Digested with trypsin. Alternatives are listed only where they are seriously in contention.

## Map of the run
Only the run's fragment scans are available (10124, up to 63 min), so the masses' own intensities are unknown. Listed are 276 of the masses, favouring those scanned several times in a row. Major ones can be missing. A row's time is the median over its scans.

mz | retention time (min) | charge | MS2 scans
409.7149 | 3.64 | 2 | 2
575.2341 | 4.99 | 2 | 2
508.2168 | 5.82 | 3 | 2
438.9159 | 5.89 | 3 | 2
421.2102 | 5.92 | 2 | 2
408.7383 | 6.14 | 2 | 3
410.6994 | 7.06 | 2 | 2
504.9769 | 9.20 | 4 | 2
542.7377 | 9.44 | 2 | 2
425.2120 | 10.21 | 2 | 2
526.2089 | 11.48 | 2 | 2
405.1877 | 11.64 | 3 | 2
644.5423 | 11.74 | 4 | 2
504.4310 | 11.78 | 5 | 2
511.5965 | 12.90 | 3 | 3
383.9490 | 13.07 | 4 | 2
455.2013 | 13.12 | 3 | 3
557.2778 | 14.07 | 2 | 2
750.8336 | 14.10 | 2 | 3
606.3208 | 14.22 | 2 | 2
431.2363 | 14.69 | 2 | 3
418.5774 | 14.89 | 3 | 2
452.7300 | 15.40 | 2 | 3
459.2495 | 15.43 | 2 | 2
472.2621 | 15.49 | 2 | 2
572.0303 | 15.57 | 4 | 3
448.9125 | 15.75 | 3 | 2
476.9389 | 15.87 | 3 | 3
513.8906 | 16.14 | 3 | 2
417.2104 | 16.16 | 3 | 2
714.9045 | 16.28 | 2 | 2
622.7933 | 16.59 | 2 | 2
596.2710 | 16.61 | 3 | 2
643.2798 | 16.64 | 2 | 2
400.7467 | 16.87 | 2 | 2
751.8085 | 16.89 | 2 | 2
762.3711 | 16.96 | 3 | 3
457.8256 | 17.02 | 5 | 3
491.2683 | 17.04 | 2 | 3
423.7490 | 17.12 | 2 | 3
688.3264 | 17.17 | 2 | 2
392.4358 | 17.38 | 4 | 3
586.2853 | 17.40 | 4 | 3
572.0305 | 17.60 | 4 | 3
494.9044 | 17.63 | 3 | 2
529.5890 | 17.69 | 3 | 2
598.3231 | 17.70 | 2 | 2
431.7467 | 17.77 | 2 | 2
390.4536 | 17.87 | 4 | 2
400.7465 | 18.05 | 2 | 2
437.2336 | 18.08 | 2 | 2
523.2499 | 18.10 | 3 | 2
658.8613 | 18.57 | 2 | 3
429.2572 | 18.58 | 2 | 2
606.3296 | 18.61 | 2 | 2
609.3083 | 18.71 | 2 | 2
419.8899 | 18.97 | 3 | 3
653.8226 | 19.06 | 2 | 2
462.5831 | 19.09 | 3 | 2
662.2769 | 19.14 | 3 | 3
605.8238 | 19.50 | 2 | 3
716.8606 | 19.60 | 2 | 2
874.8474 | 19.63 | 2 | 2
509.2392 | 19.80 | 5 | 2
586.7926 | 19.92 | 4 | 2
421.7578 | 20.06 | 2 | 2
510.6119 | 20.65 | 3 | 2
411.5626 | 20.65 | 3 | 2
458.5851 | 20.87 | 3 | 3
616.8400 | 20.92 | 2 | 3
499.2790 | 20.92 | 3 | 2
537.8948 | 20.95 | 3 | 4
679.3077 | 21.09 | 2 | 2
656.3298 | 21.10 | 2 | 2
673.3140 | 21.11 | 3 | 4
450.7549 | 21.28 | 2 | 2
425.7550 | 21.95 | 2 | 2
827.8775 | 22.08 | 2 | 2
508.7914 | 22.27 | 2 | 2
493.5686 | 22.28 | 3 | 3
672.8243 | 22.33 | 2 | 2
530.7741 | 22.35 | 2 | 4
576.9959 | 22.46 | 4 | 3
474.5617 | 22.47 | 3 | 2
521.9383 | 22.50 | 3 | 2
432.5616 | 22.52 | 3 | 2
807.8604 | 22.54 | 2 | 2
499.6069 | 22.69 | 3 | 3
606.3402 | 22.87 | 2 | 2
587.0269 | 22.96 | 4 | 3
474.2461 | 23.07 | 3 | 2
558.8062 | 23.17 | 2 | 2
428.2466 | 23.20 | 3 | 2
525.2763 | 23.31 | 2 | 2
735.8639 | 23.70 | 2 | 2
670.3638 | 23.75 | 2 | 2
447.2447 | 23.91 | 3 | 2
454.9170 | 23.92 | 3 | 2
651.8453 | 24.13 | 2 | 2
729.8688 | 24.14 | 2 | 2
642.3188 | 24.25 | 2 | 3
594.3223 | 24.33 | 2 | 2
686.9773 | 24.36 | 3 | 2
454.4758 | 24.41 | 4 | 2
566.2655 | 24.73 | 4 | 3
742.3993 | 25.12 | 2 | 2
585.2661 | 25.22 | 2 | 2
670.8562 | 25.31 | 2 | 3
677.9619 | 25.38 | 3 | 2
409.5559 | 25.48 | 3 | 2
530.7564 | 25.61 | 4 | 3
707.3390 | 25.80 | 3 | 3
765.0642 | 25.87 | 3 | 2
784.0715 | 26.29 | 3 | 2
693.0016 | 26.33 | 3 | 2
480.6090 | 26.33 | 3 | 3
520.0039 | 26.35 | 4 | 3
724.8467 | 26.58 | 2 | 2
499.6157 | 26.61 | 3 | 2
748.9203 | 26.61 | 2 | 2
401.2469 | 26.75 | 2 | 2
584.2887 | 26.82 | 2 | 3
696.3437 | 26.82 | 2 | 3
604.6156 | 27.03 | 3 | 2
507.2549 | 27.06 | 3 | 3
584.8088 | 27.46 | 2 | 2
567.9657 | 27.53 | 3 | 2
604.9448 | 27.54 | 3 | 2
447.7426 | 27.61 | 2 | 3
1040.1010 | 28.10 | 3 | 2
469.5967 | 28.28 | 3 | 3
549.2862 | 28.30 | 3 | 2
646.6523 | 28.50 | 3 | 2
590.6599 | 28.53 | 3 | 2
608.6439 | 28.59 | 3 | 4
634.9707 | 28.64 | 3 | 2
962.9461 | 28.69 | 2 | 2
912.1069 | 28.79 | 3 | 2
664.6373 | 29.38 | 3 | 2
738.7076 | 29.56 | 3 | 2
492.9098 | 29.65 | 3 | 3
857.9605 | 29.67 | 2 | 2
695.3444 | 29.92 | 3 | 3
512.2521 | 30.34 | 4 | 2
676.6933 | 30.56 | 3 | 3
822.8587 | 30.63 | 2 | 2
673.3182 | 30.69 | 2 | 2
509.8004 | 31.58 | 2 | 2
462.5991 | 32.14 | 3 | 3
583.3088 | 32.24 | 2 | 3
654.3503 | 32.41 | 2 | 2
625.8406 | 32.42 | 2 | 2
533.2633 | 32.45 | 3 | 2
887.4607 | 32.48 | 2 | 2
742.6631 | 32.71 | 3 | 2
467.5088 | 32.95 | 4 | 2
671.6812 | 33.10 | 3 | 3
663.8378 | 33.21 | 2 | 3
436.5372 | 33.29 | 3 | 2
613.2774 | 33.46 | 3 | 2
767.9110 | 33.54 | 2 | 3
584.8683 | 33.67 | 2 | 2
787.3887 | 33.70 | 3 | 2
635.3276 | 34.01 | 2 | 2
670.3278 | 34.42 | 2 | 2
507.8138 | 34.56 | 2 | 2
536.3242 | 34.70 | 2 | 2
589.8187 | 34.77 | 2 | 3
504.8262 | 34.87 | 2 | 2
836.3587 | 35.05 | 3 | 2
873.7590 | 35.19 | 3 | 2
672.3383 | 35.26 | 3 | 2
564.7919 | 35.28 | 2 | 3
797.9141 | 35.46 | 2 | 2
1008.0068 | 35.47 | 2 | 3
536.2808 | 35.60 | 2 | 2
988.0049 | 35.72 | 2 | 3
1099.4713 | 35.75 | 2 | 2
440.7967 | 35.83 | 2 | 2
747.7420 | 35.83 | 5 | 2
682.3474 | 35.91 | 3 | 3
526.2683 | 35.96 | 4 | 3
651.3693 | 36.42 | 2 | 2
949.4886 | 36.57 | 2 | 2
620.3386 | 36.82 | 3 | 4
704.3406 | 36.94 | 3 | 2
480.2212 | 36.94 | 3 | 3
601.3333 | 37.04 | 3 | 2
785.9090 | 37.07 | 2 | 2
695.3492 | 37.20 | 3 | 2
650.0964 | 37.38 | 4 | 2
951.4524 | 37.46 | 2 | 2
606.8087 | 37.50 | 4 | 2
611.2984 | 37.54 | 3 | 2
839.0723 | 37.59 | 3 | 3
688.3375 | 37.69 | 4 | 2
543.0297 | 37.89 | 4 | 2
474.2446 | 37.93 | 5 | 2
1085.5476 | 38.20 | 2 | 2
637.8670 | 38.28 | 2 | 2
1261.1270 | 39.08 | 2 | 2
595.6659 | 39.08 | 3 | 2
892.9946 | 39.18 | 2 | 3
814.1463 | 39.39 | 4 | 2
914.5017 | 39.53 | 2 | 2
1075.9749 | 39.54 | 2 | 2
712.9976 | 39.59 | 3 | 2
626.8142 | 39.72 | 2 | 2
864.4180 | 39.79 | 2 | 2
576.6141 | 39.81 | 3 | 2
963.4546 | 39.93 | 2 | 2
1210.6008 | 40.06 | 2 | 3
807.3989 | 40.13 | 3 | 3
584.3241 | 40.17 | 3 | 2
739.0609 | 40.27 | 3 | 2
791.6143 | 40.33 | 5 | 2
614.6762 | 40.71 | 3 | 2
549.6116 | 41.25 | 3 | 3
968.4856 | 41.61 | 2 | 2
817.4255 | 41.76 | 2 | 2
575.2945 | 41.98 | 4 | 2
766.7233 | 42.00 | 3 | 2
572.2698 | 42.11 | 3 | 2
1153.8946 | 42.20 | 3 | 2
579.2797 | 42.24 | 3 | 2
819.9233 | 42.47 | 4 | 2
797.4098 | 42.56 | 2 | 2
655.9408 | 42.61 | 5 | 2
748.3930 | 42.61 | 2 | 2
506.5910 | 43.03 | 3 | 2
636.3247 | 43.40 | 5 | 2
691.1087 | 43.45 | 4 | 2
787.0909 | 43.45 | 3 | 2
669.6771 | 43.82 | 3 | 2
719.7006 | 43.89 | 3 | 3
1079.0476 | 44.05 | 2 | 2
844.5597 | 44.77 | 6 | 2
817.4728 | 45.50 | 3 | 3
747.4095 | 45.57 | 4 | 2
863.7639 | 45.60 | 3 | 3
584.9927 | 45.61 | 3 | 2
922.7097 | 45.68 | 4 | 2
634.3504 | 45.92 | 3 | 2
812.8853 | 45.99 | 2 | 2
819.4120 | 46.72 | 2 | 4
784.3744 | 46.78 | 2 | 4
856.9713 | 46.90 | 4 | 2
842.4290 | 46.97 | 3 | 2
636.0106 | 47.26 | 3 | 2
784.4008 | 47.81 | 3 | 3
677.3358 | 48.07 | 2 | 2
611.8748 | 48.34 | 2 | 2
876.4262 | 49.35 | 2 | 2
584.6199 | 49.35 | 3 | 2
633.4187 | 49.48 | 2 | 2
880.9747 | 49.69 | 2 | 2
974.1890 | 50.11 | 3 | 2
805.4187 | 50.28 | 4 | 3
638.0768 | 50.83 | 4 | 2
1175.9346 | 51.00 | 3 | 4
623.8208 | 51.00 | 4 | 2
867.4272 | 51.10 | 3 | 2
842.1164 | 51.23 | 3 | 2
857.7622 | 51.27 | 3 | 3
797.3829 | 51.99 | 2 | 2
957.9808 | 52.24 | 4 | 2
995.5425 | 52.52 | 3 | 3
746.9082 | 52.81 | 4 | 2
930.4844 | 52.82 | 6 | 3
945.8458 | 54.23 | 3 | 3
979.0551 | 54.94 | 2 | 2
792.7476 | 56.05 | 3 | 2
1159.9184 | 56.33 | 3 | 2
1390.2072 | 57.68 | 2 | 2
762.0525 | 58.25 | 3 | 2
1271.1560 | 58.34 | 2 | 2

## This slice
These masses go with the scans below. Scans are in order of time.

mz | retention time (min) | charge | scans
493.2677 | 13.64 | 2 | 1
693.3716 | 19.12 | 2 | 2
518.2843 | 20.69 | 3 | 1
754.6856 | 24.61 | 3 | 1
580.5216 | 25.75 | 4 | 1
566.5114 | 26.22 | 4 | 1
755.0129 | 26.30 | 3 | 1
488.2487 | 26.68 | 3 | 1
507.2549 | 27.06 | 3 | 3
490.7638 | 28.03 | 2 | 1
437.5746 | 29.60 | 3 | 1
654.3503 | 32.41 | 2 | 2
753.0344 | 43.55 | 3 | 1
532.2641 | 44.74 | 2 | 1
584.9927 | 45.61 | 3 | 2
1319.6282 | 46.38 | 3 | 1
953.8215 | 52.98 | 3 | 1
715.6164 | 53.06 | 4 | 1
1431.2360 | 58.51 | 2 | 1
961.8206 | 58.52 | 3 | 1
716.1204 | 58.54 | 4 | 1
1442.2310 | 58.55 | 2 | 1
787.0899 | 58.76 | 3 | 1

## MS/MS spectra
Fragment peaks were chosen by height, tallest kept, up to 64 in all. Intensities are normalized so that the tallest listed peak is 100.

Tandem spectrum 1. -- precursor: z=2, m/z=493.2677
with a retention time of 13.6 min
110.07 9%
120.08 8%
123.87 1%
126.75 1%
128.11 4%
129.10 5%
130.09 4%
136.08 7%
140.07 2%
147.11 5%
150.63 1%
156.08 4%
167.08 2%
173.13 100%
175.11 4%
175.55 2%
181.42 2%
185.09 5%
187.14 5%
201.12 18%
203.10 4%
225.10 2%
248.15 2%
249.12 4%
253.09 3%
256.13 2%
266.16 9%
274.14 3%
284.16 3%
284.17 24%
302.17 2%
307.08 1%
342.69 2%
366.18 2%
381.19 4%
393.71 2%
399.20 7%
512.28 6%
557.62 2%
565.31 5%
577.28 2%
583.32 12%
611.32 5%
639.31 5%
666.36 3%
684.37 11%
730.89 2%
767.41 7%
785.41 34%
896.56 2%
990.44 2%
Ion assignments: 147.11 [y1 +K], 284.17 [y2 +H], 399.20 [y3 +D], 512.28 [y4 +L], 583.32 [y5 +A], 684.37 [y6 +T], 342.69 [y6++], 785.41 [y7 +T], 201.12 [b2 +SI], 302.17 [b3 +T], 129.10 [y1-H2O], 130.09 [y1-NH3], 266.16 [y2-H2O], 381.19 [y3-H2O], 565.31 [y5-H2O], 666.36 [y6-H2O], 767.41 [y7-H2O], 284.16 [b3-H2O], 173.13 [a2], 175.11 [int TT-CO], 185.09 [int TT-H2O], 203.10 [int TT], 225.10 [int DH-CO], 253.09 [int DH], 256.13 [int TTA-H2O], 274.14 [int TTA], 366.18 [int LDH], 110.07 [immonium H]
Match: SITTALDHK
Certainty: 0.99

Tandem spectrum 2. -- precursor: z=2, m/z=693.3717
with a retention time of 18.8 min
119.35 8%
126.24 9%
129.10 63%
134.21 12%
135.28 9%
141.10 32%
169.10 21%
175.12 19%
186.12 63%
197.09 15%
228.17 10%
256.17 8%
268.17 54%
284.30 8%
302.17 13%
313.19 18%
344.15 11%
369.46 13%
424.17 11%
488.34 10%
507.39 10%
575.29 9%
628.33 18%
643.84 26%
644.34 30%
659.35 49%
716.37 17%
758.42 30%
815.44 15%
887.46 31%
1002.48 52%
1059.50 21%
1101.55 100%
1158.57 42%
Ion assignments: 175.12 [y1 +R], 659.35 [y7], 758.42 [y8 +V], 887.46 [y9 +E], 1002.48 [y10 +D], 1101.55 [y11 +V], 643.84 [y12++ +K[+57.0215]], 628.33 [b5], 268.17 [b2-NH3], 344.15 [int VDE], 644.34 [y12++ isotope]
Match: VK[+57.0215]VDEVGGEALGR
Certainty: 0.35
Other candidates: VKVD[+57.0215]EVGGEALGR 0.30

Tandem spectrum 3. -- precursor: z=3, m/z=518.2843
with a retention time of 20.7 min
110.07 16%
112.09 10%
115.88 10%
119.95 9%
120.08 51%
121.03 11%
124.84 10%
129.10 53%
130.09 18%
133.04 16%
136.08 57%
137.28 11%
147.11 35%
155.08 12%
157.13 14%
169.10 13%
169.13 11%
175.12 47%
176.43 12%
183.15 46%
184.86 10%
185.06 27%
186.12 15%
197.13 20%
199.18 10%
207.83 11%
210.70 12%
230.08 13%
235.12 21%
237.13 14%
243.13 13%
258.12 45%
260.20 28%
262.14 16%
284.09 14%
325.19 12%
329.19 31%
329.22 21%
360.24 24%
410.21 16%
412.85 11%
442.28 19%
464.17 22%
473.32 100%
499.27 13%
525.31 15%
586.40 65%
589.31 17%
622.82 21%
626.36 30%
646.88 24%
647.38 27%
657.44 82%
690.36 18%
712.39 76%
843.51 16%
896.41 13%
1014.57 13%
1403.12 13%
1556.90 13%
Ion assignments: 175.12 [y1 +R], 360.24 [y2 +K[+57.0215]], 473.32 [y3 +L], 586.40 [y4 +I], 657.44 [y5 +A], 329.22 [y5++], 843.51 [y7 +GE], 1014.57 [y9 +GN], 197.13 [b2 +VP], 896.41 [b9], 499.27 [y9-NH3++], 169.13 [a2], 325.19 [int PIN], 112.09 [immonium R-NH3]
Match: VPINDGNGEAILK[+57.0215]R
Certainty: 0.90

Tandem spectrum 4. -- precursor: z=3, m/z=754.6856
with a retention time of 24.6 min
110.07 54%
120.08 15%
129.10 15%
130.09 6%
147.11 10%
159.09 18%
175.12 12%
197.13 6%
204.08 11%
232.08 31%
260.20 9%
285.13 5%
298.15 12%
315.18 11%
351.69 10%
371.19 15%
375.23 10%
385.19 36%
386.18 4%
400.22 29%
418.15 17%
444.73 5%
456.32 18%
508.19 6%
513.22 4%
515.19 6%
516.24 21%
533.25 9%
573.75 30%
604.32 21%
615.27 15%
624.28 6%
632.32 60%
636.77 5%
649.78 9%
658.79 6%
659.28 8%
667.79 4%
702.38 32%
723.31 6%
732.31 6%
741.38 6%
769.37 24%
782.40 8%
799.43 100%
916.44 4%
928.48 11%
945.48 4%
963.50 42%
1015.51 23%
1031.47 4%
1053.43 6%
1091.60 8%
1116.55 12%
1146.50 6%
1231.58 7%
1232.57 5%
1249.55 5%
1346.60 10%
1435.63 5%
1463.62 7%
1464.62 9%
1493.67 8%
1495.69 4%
Ion assignments: 175.12 [y1 +R], 375.23 [y3 +TV], 702.38 [y6 +PTE], 351.69 [y6++], 799.43 [y7 +P], 400.22 [y7++], 928.48 [y8 +E], 1015.51 [y9 +S], 1116.55 [y10 +T], 1231.58 [y11 +D], 1346.60 [y12 +D], 1493.67 [y13 +F], 386.18 [b3 +NRD], 533.25 [b4 +F], 632.32 [b5 +V], 769.37 [b6 +H], 385.19 [b6++], 916.44 [b7 +F], 1031.47 [b8 +D], 516.24 [b8++], 1146.50 [b9 +D], 573.75 [b9++], 624.28 [b10++ +T], 667.79 [b11++ +S], 1463.62 [b12 +E], 732.31 [b12++], 782.40 [y7-NH3], 615.27 [b10-H2O++], 658.79 [b11-H2O++], 723.31 [b12-H2O++], 604.32 [a5], 741.38 [a6], 1435.63 [a12], 285.13 [int HF], 515.19 [int HFDD], 110.07 [immonium H], 120.08 [immonium F], 659.28 [b11-H2O++ isotope], 1464.62 [b12 isotope]
Match: NRDFVHFDDTSEPPTETVR
Certainty: 0.99

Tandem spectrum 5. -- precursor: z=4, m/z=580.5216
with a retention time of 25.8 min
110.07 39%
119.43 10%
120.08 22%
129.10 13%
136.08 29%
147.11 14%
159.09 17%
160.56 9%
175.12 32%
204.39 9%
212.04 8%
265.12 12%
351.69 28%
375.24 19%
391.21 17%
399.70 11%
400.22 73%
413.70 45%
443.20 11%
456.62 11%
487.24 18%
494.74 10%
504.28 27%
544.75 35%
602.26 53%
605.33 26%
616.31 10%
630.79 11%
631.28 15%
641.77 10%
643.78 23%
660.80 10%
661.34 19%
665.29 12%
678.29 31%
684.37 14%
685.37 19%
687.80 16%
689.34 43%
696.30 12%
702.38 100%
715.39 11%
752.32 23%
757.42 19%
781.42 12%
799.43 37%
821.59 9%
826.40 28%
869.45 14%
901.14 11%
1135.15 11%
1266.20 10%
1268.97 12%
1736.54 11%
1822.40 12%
Against scan 4, this peptide measures about 57.02 Da heavier. Recurring here: that scan's y1, y3, y6, y6++, y7 and y7++. Shifted by that mass, divided by the ion's charge: scan 4's b3 to 443.20, b5 to 689.34, b6 to 826.40, b6++ to 413.70, b8++ to 544.75.
Ion assignments: 175.12 [y1 +R], 375.24 [y3 +TV], 504.28 [y4 +E], 605.33 [y5 +T], 702.38 [y6 +P], 351.69 [y6++], 799.43 [y7 +P], 400.22 [y7++], 443.20 [b3 +[+57.0215]-NRD], 689.34 [b5 +FV], 826.40 [b6 +H], 413.70 [b6++], 487.24 [b7++ +F], 544.75 [b8++ +D], 602.26 [b9++ +D], 696.30 [b11++ +TS], 684.37 [y6-H2O], 781.42 [y7-H2O], 391.21 [y7-H2O++], 643.78 [b10-H2O++], 661.34 [a5], 110.07 [immonium H], 120.08 [immonium F]
Match: [+57.0215]-NRDFVHFDDTSEPPTETVR
Certainty: 0.65
Other candidates: NRD[+57.0215]FVHFDDTSEPPTETVR 0.10

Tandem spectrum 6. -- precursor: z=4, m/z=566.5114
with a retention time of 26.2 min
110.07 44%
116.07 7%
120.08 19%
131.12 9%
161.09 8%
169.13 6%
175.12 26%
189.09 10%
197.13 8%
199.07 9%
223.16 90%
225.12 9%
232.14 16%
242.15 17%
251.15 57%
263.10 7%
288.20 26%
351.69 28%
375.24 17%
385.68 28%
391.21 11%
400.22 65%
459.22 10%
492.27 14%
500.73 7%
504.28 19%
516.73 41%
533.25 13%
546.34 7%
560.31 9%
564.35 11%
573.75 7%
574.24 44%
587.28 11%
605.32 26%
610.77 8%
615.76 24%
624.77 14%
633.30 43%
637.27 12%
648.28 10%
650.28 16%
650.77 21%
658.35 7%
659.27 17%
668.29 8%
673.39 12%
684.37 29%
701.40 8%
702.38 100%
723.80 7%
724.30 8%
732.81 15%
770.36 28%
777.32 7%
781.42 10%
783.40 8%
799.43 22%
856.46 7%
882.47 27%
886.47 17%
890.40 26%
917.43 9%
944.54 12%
Relative to scan 4, this peptide measures about 0.98 Da heavier. Shared peaks include scan 4's y1, y3, y6, y6++, y7 and y7++. Shifted by that mass, divided by the ion's charge: scan 4's b5 to 633.30, b6 to 770.36, b6++ to 385.68, b7 to 917.43, b8++ to 516.73.
Ion assignments: 175.12 [y1 +R], 375.24 [y3 +TV], 504.28 [y4 +E], 605.32 [y5 +T], 702.38 [y6 +P], 351.69 [y6++], 799.43 [y7 +P], 400.22 [y7++], 633.30 [b5], 770.36 [b6 +H], 385.68 [b6++], 917.43 [b7 +F], 459.22 [b7++], 516.73 [b8++ +D], 574.24 [b9++ +D], 624.77 [b10++ +T], 668.29 [b11++ +S], 732.81 [b12++ +E], 684.37 [y6-H2O], 781.42 [y7-H2O], 391.21 [y7-H2O++], 615.76 [b10-H2O++], 659.27 [b11-H2O++], 723.80 [b12-H2O++], 161.09 [int TS-CO], 189.09 [int TS], 263.10 [int DF], 110.07 [immonium H], 120.08 [immonium F], 724.30 [b12-H2O++ isotope]
Match: N[+0.9840]RDFVHFDDTSEPPTETVR
Certainty: 0.80

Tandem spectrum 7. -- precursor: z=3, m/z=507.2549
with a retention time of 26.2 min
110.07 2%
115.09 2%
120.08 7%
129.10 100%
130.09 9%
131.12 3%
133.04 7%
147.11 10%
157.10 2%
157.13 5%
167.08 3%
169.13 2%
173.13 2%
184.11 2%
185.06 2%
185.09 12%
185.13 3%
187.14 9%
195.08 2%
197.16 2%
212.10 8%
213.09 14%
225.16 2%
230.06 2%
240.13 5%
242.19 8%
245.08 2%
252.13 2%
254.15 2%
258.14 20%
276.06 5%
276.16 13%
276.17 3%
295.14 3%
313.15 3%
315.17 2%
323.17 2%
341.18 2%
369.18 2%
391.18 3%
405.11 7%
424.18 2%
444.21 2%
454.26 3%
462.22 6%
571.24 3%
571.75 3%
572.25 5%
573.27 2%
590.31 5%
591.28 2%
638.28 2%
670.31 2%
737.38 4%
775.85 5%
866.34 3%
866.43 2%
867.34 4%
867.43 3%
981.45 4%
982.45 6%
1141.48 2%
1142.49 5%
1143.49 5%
Ion assignments: nothing assigned
Match: not identified

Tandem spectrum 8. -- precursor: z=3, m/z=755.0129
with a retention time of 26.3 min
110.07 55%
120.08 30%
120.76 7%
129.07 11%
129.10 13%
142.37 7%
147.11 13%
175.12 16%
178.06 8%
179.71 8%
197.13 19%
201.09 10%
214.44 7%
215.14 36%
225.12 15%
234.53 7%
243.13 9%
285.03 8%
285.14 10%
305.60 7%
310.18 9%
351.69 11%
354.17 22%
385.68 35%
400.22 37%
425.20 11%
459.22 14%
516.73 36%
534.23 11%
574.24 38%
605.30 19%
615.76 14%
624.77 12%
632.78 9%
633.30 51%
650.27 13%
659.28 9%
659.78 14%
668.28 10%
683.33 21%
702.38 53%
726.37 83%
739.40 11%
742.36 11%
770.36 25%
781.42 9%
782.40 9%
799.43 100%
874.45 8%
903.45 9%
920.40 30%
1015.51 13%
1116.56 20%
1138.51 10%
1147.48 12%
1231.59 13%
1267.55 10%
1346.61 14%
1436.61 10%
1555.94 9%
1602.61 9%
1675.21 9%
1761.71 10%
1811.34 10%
Compared with scan 4, this peptide measures about 0.98 Da heavier. The peaks in common include that scan's y6, y6++, y7, y7++, y9, y10, y11 and y12. Shifted by that mass, divided by the ion's charge: that scan's b4 to 534.23, b5 to 633.30, b6 to 770.36, b6++ to 385.68, b8++ to 516.73.
Ion assignments: 175.12 [y1 +R], 702.38 [y6], 351.69 [y6++], 799.43 [y7 +P], 400.22 [y7++], 1015.51 [y9 +SE], 1116.56 [y10 +T], 1231.59 [y11 +D], 1346.61 [y12 +D], 534.23 [b4], 633.30 [b5 +V], 770.36 [b6 +H], 385.68 [b6++], 459.22 [b7++ +F], 516.73 [b8++ +D], 1147.48 [b9 +D], 574.24 [b9++], 624.77 [b10++ +T], 668.28 [b11++ +S], 781.42 [y7-H2O], 782.40 [y7-NH3], 615.76 [b10-H2O++], 659.28 [b11-H2O++], 605.30 [a5], 742.36 [a6], 285.14 [int HF], 425.20 [int EPPT], 110.07 [immonium H], 120.08 [immonium F], 659.78 [b11-H2O++ isotope]
Match: N[+0.9840]RDFVHFDDTSEPPTETVR
Certainty: 0.95

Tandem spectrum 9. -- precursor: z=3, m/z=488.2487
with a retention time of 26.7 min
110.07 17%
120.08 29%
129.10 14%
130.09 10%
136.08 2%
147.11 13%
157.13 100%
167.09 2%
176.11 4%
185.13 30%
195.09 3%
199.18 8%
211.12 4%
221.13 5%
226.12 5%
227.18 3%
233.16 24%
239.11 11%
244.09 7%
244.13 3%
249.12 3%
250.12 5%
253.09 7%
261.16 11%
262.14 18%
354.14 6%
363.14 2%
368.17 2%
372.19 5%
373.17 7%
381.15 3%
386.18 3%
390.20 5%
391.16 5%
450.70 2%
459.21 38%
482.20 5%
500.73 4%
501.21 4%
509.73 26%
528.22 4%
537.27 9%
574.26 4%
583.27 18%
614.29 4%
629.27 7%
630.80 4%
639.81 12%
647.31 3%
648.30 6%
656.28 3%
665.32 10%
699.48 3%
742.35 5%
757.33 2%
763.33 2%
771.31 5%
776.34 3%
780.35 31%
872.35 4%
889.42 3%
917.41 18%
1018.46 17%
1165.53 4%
Ion assignments: 147.11 [y1 +K], 262.14 [y2 +D], 390.20 [y3 +Q], 537.27 [y4 +F], 665.32 [y5 +Q], 780.35 [y6 +D], 917.41 [y7 +H], 459.21 [y7++], 1018.46 [y8 +T], 509.73 [y8++], 1165.53 [y9 +F], 583.27 [y9++], 639.81 [y10++ +L], 185.13 [b2 +AL], 129.10 [y1-H2O], 130.09 [y1-NH3], 244.13 [y2-H2O], 372.19 [y3-H2O], 373.17 [y3-NH3], 647.31 [y5-H2O], 648.30 [y5-NH3], 763.33 [y6-NH3], 450.70 [y7-NH3++], 500.73 [y8-H2O++], 574.26 [y9-H2O++], 630.80 [y10-H2O++], 157.13 [a2], 199.18 [int LL-CO], 211.12 [int TH-CO], 221.13 [int FT-CO], 227.18 [int LL], 233.16 [int LF-CO], 239.11 [int TH], 244.09 [int DQ], 249.12 [int FT], 253.09 [int HD], 261.16 [int LF], 354.14 [int THD], 368.17 [int FTH-H2O], 381.15 [int HDQ], 386.18 [int FTH], 391.16 [int DQF], 482.20 [int THDQ], 501.21 [int FTHD], 528.22 [int HDQF], 110.07 [immonium H], 120.08 [immonium F]
Match: ALLFTHDQFQDK
Certainty: 0.99

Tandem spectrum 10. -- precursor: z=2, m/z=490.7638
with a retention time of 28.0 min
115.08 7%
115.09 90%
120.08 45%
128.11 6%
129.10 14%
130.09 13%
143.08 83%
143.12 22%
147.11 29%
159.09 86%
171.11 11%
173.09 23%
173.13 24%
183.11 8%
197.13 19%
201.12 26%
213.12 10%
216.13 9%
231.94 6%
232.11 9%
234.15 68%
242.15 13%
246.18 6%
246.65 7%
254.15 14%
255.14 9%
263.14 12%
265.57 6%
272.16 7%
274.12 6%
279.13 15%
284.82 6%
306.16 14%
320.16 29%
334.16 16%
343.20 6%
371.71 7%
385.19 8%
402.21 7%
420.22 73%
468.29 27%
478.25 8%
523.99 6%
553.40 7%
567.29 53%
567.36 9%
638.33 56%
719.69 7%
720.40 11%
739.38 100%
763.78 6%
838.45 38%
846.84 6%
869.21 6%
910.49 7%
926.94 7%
Ion assignments: 147.11 [y1 +K], 234.15 [y2 +S], 420.22 [y3 +W], 567.29 [y4 +F], 638.33 [y5 +A], 739.38 [y6 +T], 838.45 [y7 +V], 143.08 [b2 +AA], 242.15 [b3 +V], 343.20 [b4 +T], 129.10 [y1-H2O], 130.09 [y1-NH3], 216.13 [y2-H2O], 402.21 [y3-H2O], 115.09 [a2], 143.12 [int AV-CO], 171.11 [int AV], 173.09 [int TA], 173.13 [int VT-CO], 183.11 [int VT-H2O], 201.12 [int VT], 254.15 [int AVT-H2O], 272.16 [int AVT], 274.12 [int WS], 306.16 [int FW-CO], 320.16 [int TAF], 334.16 [int FW], 120.08 [immonium F], 159.09 [immonium W]
Match: AAVTAFWSK
Certainty: 0.99

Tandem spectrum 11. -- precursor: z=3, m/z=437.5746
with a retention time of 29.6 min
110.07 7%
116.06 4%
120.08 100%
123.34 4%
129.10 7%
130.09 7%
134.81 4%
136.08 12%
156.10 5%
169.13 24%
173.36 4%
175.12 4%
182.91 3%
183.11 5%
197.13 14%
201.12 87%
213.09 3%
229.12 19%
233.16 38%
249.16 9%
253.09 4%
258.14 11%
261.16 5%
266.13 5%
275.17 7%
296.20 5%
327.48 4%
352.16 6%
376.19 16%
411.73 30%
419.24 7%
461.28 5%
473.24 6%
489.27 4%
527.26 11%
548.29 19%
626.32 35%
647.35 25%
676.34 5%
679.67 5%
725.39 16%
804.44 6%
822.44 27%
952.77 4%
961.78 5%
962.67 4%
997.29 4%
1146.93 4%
Ion assignments: 275.17 [y2 +QK], 527.26 [y4 +DH], 626.32 [y5 +V], 725.39 [y6 +V], 822.44 [y7 +P], 411.73 [y7++], 261.16 [b2 +FI], 376.19 [b3 +D], 489.27 [b4 +I], 129.10 [y1-H2O], 130.09 [y1-NH3], 258.14 [y2-NH3], 804.44 [y7-H2O], 233.16 [a2], 461.28 [a4], 169.13 [int PV-CO], 197.13 [int PV], 201.12 [int ID-CO], 229.12 [int ID], 253.09 [int DH], 266.13 [int HQ], 296.20 [int PVV], 352.16 [int VDH], 548.29 [int PVVDH], 676.34 [int PVVDHQ], 110.07 [immonium H], 120.08 [immonium F]
Match: FIDIPVVDHQK
Certainty: 0.99

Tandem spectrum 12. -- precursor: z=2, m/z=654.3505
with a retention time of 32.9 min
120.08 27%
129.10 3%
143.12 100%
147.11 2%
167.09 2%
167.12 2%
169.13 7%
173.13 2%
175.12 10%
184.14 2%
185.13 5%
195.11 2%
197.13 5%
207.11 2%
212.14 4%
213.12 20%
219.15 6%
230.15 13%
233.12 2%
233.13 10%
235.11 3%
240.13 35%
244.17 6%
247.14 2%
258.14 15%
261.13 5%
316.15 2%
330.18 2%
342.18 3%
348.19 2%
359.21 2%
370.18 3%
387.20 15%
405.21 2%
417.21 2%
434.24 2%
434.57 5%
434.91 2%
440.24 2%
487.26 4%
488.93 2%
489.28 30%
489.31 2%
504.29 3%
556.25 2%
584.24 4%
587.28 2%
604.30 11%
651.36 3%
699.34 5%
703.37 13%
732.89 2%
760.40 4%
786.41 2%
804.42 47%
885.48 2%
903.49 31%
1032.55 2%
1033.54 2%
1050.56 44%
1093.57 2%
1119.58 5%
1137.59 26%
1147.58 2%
Ion assignments: 175.12 [y1 +R], 489.28 [y4 +SNL], 604.30 [y5 +D], 703.37 [y6 +V], 804.42 [y7 +T], 903.49 [y8 +V], 1050.56 [y9 +F], 1137.59 [y10 +S], 258.14 [b2 +[+57.0215]-LS], 405.21 [b3 +F], 587.28 [y5-NH3], 786.41 [y7-H2O], 885.48 [y8-H2O], 1032.55 [y9-H2O], 1033.54 [y9-NH3], 1119.58 [y10-H2O], 240.13 [b2-H2O], 387.20 [b3-H2O], 143.12 [a1], 230.15 [a2], 207.11 [int SF-CO], 219.15 [int FV-CO], 235.11 [int SF], 247.14 [int FV], 316.15 [int TVD], 330.18 [int FVT-H2O], 348.19 [int FVT], 120.08 [immonium F]
Match: [+57.0215]-LSFVTVDSNLR
Certainty: 0.80

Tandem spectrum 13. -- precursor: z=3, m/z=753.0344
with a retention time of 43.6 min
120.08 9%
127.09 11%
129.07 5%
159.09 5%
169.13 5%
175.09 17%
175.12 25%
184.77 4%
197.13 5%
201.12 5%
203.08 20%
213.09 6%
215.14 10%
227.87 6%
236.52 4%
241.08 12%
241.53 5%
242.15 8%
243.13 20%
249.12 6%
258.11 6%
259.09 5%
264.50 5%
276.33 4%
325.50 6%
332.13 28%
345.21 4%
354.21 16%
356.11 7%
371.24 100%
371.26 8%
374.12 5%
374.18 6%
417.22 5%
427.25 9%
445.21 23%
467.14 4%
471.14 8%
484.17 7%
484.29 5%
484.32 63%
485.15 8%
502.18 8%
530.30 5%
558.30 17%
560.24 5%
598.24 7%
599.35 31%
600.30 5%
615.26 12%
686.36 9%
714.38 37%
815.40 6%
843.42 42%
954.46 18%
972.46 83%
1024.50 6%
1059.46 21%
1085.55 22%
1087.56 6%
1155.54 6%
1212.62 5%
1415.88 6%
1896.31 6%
Ion assignments: 175.12 [y1 +R], 371.24 [y3 +PV], 484.32 [y4 +I], 599.35 [y5 +D], 714.38 [y6 +D], 843.42 [y7 +E], 972.46 [y8 +E], 1085.55 [y9 +I], 203.08 [b2 +AM], 332.13 [b3 +E], 445.21 [b4 +L], 558.30 [b5 +L], 686.36 [b6 +Q], 815.40 [b7 +E], 1059.46 [b9 +ED], 354.21 [y3-NH3], 954.46 [y8-H2O], 175.09 [a2], 417.22 [a4], 530.30 [a5], 169.13 [int PV-CO], 197.13 [int PV], 215.14 [int EL-CO], 241.08 [int EE-H2O], 242.15 [int LQ], 243.13 [int EL], 258.11 [int QE], 259.09 [int EE], 356.11 [int EED-H2O], 374.12 [int EED], 374.18 [int MEL], 502.18 [int QEED]
Match: AMELLQEEDLIEEDDIPVR
Certainty: 0.99

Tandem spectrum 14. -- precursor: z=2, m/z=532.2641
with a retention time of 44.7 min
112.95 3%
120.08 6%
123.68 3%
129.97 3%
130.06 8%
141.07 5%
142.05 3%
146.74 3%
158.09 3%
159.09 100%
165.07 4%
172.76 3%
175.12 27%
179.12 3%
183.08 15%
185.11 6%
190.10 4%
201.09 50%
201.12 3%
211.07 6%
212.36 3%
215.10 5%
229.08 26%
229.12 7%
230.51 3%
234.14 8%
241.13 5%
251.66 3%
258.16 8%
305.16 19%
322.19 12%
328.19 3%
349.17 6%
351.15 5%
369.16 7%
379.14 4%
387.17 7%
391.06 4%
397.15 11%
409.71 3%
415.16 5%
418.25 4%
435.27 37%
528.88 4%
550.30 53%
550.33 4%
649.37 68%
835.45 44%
Ion assignments: 175.12 [y1 +R], 322.19 [y2 +F], 435.27 [y3 +I], 550.30 [y4 +D], 649.37 [y5 +V], 835.45 [y6 +W], 142.05 [b1 +[+26.0157]-D], 229.08 [b2 +S], 415.16 [b3 +W], 158.09 [y1-NH3], 305.16 [y2-NH3], 418.25 [y3-NH3], 409.71 [y6-NH3++], 211.07 [b2-H2O], 397.15 [b3-H2O], 201.09 [a2], 387.17 [a3], 201.12 [int DI-CO], 215.10 [int VD], 229.12 [int DI], 328.19 [int VDI], 120.08 [immonium F], 159.09 [immonium W]
Match: [+26.0157]-DSWVDIFR
Certainty: 0.85

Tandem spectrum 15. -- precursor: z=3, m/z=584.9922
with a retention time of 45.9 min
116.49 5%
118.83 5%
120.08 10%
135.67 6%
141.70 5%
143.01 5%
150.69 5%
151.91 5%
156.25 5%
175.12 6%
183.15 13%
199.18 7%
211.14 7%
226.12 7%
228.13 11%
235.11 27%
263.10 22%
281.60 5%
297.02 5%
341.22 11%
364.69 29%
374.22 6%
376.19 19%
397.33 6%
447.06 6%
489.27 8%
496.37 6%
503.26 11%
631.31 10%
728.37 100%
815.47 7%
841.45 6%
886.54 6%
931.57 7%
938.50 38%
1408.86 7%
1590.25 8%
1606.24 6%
Ion assignments: 175.12 [y1 +R], 374.22 [y3 +QA], 503.26 [y4 +E], 631.31 [y5 +Q], 728.37 [y6 +P], 364.69 [y6++], 841.45 [y7 +I], 938.50 [y8 +P], 263.10 [b2 +DF], 376.19 [b3 +I], 489.27 [b4 +L], 815.47 [b7 +LNV], 235.11 [a2], 183.15 [int PI-CO], 211.14 [int PI], 226.12 [int PQ], 228.13 [int LN], 341.22 [int LLN], 120.08 [immonium F]
Match: DFILLNVPIPQEQAR
Certainty: 0.99

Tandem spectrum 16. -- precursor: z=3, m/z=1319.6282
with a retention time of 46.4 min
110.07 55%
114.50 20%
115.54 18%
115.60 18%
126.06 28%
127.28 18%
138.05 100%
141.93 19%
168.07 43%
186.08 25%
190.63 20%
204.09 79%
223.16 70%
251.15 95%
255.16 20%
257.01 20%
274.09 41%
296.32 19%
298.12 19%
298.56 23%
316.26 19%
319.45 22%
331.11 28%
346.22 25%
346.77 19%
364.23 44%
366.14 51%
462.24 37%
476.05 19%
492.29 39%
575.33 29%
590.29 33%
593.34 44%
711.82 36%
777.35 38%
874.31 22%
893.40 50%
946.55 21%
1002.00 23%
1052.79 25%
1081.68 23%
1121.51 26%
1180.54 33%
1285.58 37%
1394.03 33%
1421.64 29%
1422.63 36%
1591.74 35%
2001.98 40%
Ion assignments: 462.24 [y3 +WEK], 590.29 [y4 +Q], 893.40 [y7 +STD], 1121.51 [y9 +LD], 1421.64 [y11 +HY], 1591.74 [y13 +AV], 2001.98 [y17], 251.15 [b2 +HL], 364.23 [b3 +I], 492.29 [b4 +Q], 593.34 [b5 +T], 1180.54 [b11], 1422.63 [b13 +QN], 711.82 [b13++], 777.35 [b14++ +M], 346.22 [b3-H2O], 575.33 [b5-H2O], 223.16 [a2], 110.07 [immonium H]
Match: HLIQTPSGC[+57.0215]GEQNMIGMTPTVIAVHYLDSTDQWEK
Certainty: 0.90

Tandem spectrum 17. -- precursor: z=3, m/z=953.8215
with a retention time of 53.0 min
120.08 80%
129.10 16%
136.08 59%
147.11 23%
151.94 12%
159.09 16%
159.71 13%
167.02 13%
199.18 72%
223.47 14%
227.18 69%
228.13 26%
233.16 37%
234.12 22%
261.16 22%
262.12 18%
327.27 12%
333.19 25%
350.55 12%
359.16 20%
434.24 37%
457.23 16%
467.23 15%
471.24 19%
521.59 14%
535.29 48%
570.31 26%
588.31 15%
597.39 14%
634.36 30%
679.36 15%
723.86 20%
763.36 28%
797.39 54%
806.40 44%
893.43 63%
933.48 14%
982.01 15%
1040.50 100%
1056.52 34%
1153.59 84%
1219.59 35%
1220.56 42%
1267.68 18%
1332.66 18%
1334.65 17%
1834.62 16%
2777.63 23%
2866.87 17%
Ion assignments: 147.11 [y1 +K], 333.19 [y2 +W], 434.24 [y3 +T], 535.29 [y4 +T], 634.36 [y5 +V], 806.40 [y7 +GD], 893.43 [y8 +S], 1040.50 [y9 +F], 1153.59 [y10 +L], 227.18 [b2 +IL], 471.24 [b4 +ED], 570.31 [b5 +V], 1056.52 [b9], 1219.59 [b10 +Y], 1332.66 [b11 +L], 723.86 [b12++ +N], 797.39 [b13++ +F], 129.10 [y1-H2O], 199.18 [a2], 228.13 [int LN], 233.16 [int FI-CO], 234.12 [int NF-CO], 261.16 [int FI], 262.12 [int NF], 359.16 [int SGDV], 457.23 [int LEDV], 120.08 [immonium F], 136.08 [immonium Y], 159.09 [immonium W]
Match: ILEDVKQDDYLNFILFSGDVTTWK
Certainty: 0.99

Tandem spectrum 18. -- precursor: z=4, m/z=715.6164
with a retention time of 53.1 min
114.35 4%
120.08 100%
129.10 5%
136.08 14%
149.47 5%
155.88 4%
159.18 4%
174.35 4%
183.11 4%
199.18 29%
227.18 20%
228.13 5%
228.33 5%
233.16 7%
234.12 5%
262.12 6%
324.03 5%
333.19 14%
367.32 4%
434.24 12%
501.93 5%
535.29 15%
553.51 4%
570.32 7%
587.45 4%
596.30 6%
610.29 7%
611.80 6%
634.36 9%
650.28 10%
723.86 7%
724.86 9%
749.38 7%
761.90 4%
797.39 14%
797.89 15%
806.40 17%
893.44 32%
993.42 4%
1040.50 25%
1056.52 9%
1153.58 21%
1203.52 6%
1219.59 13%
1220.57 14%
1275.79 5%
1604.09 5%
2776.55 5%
Same neutral mass as scan 17, at another charge and at about the same time. Recurring here: that scan's y2, y3, y4, y5, y7, y8, y9 and y10.
Ion assignments: 333.19 [y2 +WK], 434.24 [y3 +T], 535.29 [y4 +T], 634.36 [y5 +V], 749.38 [y6 +D], 806.40 [y7 +G], 893.44 [y8 +S], 1040.50 [y9 +F], 1153.58 [y10 +L], 227.18 [b2 +IL], 570.32 [b5 +EDV], 1056.52 [b9], 1219.59 [b10 +Y], 610.29 [b10++], 723.86 [b12++ +LN], 797.39 [b13++ +F], 129.10 [y1-H2O], 199.18 [a2], 228.13 [int LN], 234.12 [int NF-CO], 262.12 [int NF], 120.08 [immonium F], 136.08 [immonium Y], 797.89 [b13++ isotope]
Match: ILEDVKQDDYLNFILFSGDVTTWK
Certainty: 0.99

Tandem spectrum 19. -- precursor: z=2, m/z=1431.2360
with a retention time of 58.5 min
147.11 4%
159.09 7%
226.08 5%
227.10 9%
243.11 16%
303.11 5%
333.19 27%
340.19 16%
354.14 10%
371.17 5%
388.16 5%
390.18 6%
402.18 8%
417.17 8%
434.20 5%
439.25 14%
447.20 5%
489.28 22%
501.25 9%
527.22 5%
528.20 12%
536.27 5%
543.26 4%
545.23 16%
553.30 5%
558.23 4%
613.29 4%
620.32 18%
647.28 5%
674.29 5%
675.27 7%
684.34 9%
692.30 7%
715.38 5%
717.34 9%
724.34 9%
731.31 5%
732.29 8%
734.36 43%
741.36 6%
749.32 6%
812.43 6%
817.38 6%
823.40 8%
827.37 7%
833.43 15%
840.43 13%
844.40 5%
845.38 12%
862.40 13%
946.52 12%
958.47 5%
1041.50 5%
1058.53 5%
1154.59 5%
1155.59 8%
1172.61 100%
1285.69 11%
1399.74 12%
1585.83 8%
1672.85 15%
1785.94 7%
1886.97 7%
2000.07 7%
Ion assignments: 147.11 [y1 +K], 333.19 [y2 +W], 489.28 [y4 +GV], 620.32 [y5 +M], 734.36 [y6 +N], 833.43 [y7 +V], 946.52 [y8 +L], 1172.61 [y10 +PE], 1285.69 [y11 +I], 1399.74 [y12 +N], 1585.83 [y13 +W], 1672.85 [y14 +S], 1785.94 [y15 +L], 1886.97 [y16 +T], 2000.07 [y17 +L], 417.17 [b4], 545.23 [b5 +Q], 692.30 [b6 +F], 749.32 [b7 +G], 862.40 [b8 +I], 717.34 [y6-NH3], 1154.59 [y10-H2O], 1155.59 [y10-NH3], 527.22 [b5-H2O], 528.20 [b5-NH3], 674.29 [b6-H2O], 675.27 [b6-NH3], 731.31 [b7-H2O], 732.29 [b7-NH3], 844.40 [b8-H2O], 845.38 [b8-NH3], 958.47 [b9-NH3], 1058.53 [b10-H2O], 227.10 [int PE], 243.11 [int QN], 303.11 [int NMG], 340.19 [int IPE], 371.17 [int QNQ], 388.16 [int SWN], 390.18 [int NQF], 402.18 [int VNMG], 439.25 [int PELV], 447.20 [int NQFG], 501.25 [int LSWN], 553.30 [int PELVN], 684.34 [int PELVNM], 159.09 [immonium W]
Match: SSQNQFGILTLSWNIPELVNMGVWK
Certainty: 0.99

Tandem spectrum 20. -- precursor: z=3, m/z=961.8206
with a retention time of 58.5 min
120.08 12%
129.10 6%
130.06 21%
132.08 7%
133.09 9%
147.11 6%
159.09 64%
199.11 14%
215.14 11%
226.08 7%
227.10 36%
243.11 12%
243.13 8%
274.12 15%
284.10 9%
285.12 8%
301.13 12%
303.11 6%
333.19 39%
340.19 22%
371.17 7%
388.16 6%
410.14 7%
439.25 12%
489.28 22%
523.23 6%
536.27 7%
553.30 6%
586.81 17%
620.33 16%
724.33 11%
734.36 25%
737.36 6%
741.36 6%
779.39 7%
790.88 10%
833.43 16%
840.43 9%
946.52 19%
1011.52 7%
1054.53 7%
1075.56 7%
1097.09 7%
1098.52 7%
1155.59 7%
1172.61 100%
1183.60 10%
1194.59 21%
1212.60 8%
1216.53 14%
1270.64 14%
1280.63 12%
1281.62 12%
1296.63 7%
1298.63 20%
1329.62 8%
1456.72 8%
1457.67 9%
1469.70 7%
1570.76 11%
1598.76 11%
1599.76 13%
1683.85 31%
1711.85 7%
Ion assignments: nothing assigned
Match: no reliable match

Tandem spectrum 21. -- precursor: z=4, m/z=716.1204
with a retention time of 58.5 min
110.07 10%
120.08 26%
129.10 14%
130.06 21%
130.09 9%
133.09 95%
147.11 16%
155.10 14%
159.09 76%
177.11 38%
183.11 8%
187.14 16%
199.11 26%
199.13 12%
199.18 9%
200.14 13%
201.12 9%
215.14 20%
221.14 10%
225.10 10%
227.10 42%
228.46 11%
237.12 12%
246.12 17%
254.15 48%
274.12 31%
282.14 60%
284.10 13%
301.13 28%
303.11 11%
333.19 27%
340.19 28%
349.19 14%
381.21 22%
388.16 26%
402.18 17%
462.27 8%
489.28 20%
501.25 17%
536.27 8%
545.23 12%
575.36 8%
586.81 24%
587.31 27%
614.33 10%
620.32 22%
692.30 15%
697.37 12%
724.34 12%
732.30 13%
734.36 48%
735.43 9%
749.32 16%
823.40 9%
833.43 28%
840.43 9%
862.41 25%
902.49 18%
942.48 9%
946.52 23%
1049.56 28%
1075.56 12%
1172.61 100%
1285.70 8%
The same neutral mass as scan 19, at another charge and at about the same time. Shared peaks include that scan's y2, y4, y5, y6, y7, y8, y10 and y11.
Ion assignments: 147.11 [y1 +K], 333.19 [y2 +W], 489.28 [y4 +GV], 620.32 [y5 +M], 734.36 [y6 +N], 833.43 [y7 +V], 946.52 [y8 +L], 1075.56 [y9 +E], 1172.61 [y10 +P], 586.81 [y10++], 1285.70 [y11 +I], 545.23 [b5], 692.30 [b6 +F], 749.32 [b7 +G], 862.41 [b8 +I], 129.10 [y1-H2O], 130.09 [y1-NH3], 732.30 [b7-NH3], 303.11 [int NMG], 340.19 [int IPE], 388.16 [int SWN], 402.18 [int VNMG], 501.25 [int LSWN], 120.08 [immonium F], 159.09 [immonium W], 587.31 [y10++ isotope]
Match: SSQNQFGILTLSWNIPELVNMGVWK
Certainty: 0.99

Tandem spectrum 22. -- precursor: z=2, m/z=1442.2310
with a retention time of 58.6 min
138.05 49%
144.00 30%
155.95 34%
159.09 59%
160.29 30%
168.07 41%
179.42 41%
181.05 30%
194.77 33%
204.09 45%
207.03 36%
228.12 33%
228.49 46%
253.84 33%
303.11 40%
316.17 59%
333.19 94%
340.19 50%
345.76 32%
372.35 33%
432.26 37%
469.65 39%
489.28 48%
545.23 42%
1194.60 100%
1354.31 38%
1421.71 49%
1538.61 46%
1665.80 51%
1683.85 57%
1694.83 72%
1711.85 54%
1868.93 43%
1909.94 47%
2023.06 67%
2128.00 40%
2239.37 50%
Ion assignments: 333.19 [y2 +WK], 432.26 [y3 +V], 489.28 [y4 +G], 1194.60 [y10], 1421.71 [y12 +NI], 1694.83 [y14 +SW], 545.23 [b5], 316.17 [y2-NH3], 303.11 [int NMG], 159.09 [immonium W]
Match: SSQNQFGILTLSWNIPELVNMGVWK plus a sodium ion in place of a proton (+21.982 Da), site not determined
Certainty: 0.40

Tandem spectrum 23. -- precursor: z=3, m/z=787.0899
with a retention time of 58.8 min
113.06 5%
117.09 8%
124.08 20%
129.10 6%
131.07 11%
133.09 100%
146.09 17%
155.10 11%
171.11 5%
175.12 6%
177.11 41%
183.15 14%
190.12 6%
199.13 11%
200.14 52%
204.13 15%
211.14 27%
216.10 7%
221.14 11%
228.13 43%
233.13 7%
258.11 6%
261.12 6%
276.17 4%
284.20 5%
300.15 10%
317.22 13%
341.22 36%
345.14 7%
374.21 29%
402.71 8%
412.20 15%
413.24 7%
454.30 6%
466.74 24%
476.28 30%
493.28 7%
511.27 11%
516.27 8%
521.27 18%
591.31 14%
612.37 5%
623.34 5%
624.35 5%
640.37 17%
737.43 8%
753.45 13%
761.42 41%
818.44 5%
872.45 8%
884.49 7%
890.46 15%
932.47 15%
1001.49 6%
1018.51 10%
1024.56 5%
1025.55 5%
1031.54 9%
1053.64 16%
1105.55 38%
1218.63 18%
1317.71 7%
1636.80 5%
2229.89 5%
Ion assignments: 175.12 [y1 +R], 276.17 [y2 +T], 476.28 [y4 +SL], 591.31 [y5 +D], 761.42 [y7 +GI], 890.46 [y8 +E], 1018.51 [y9 +Q], 1105.55 [y10 +S], 1218.63 [y11 +L], 1317.71 [y12 +V], 228.13 [b2 +[+57.0215]-GL], 341.22 [b3 +L], 454.30 [b4 +I], 640.37 [b6 +GE], 753.45 [b7 +I], 884.49 [b8 +M], 872.45 [y8-H2O], 1001.49 [y9-NH3], 1024.56 [b10-H2O], 200.14 [a2], 612.37 [a6], 284.20 [int LIG], 300.15 [int IGE], 345.14 [int SQE], 413.24 [int LIGE]
Match: [+57.0215]-GLLIGEIMSAVLSQEGIDSLTR
Certainty: 0.70

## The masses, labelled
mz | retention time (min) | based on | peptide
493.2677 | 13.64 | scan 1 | SITTALDHK
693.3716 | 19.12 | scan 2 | VK[+57.0215]VDEVGGEALGR (only a guess)
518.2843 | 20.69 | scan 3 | VPINDGNGEAILK[+57.0215]R
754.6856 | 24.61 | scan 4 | NRDFVHFDDTSEPPTETVR
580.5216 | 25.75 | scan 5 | [+57.0215]-NRDFVHFDDTSEPPTETVR (uncertain)
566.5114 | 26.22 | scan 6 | N[+0.9840]RDFVHFDDTSEPPTETVR (uncertain)
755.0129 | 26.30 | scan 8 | N[+0.9840]RDFVHFDDTSEPPTETVR
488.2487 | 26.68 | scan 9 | ALLFTHDQFQDK
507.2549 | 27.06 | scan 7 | not assigned
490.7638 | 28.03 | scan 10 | AAVTAFWSK
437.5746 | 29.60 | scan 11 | FIDIPVVDHQK
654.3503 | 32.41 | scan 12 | [+57.0215]-LSFVTVDSNLR (uncertain)
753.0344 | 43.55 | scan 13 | AMELLQEEDLIEEDDIPVR
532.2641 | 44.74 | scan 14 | [+26.0157]-DSWVDIFR
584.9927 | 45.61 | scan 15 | DFILLNVPIPQEQAR
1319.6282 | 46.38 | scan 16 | HLIQTPSGC[+57.0215]GEQNMIGMTPTVIAVHYLDSTDQWEK
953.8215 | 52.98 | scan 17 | ILEDVKQDDYLNFILFSGDVTTWK
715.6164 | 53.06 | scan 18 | ILEDVKQDDYLNFILFSGDVTTWK
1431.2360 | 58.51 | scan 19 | SSQNQFGILTLSWNIPELVNMGVWK
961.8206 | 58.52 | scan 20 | not assigned
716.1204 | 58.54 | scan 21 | SSQNQFGILTLSWNIPELVNMGVWK
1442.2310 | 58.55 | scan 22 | SSQNQFGILTLSWNIPELVNMGVWK with a sodium ion in place of a proton (+21.982 Da) (unlocalised) (only a guess)
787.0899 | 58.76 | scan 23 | [+57.0215]-GLLIGEIMSAVLSQEGIDSLTR (uncertain)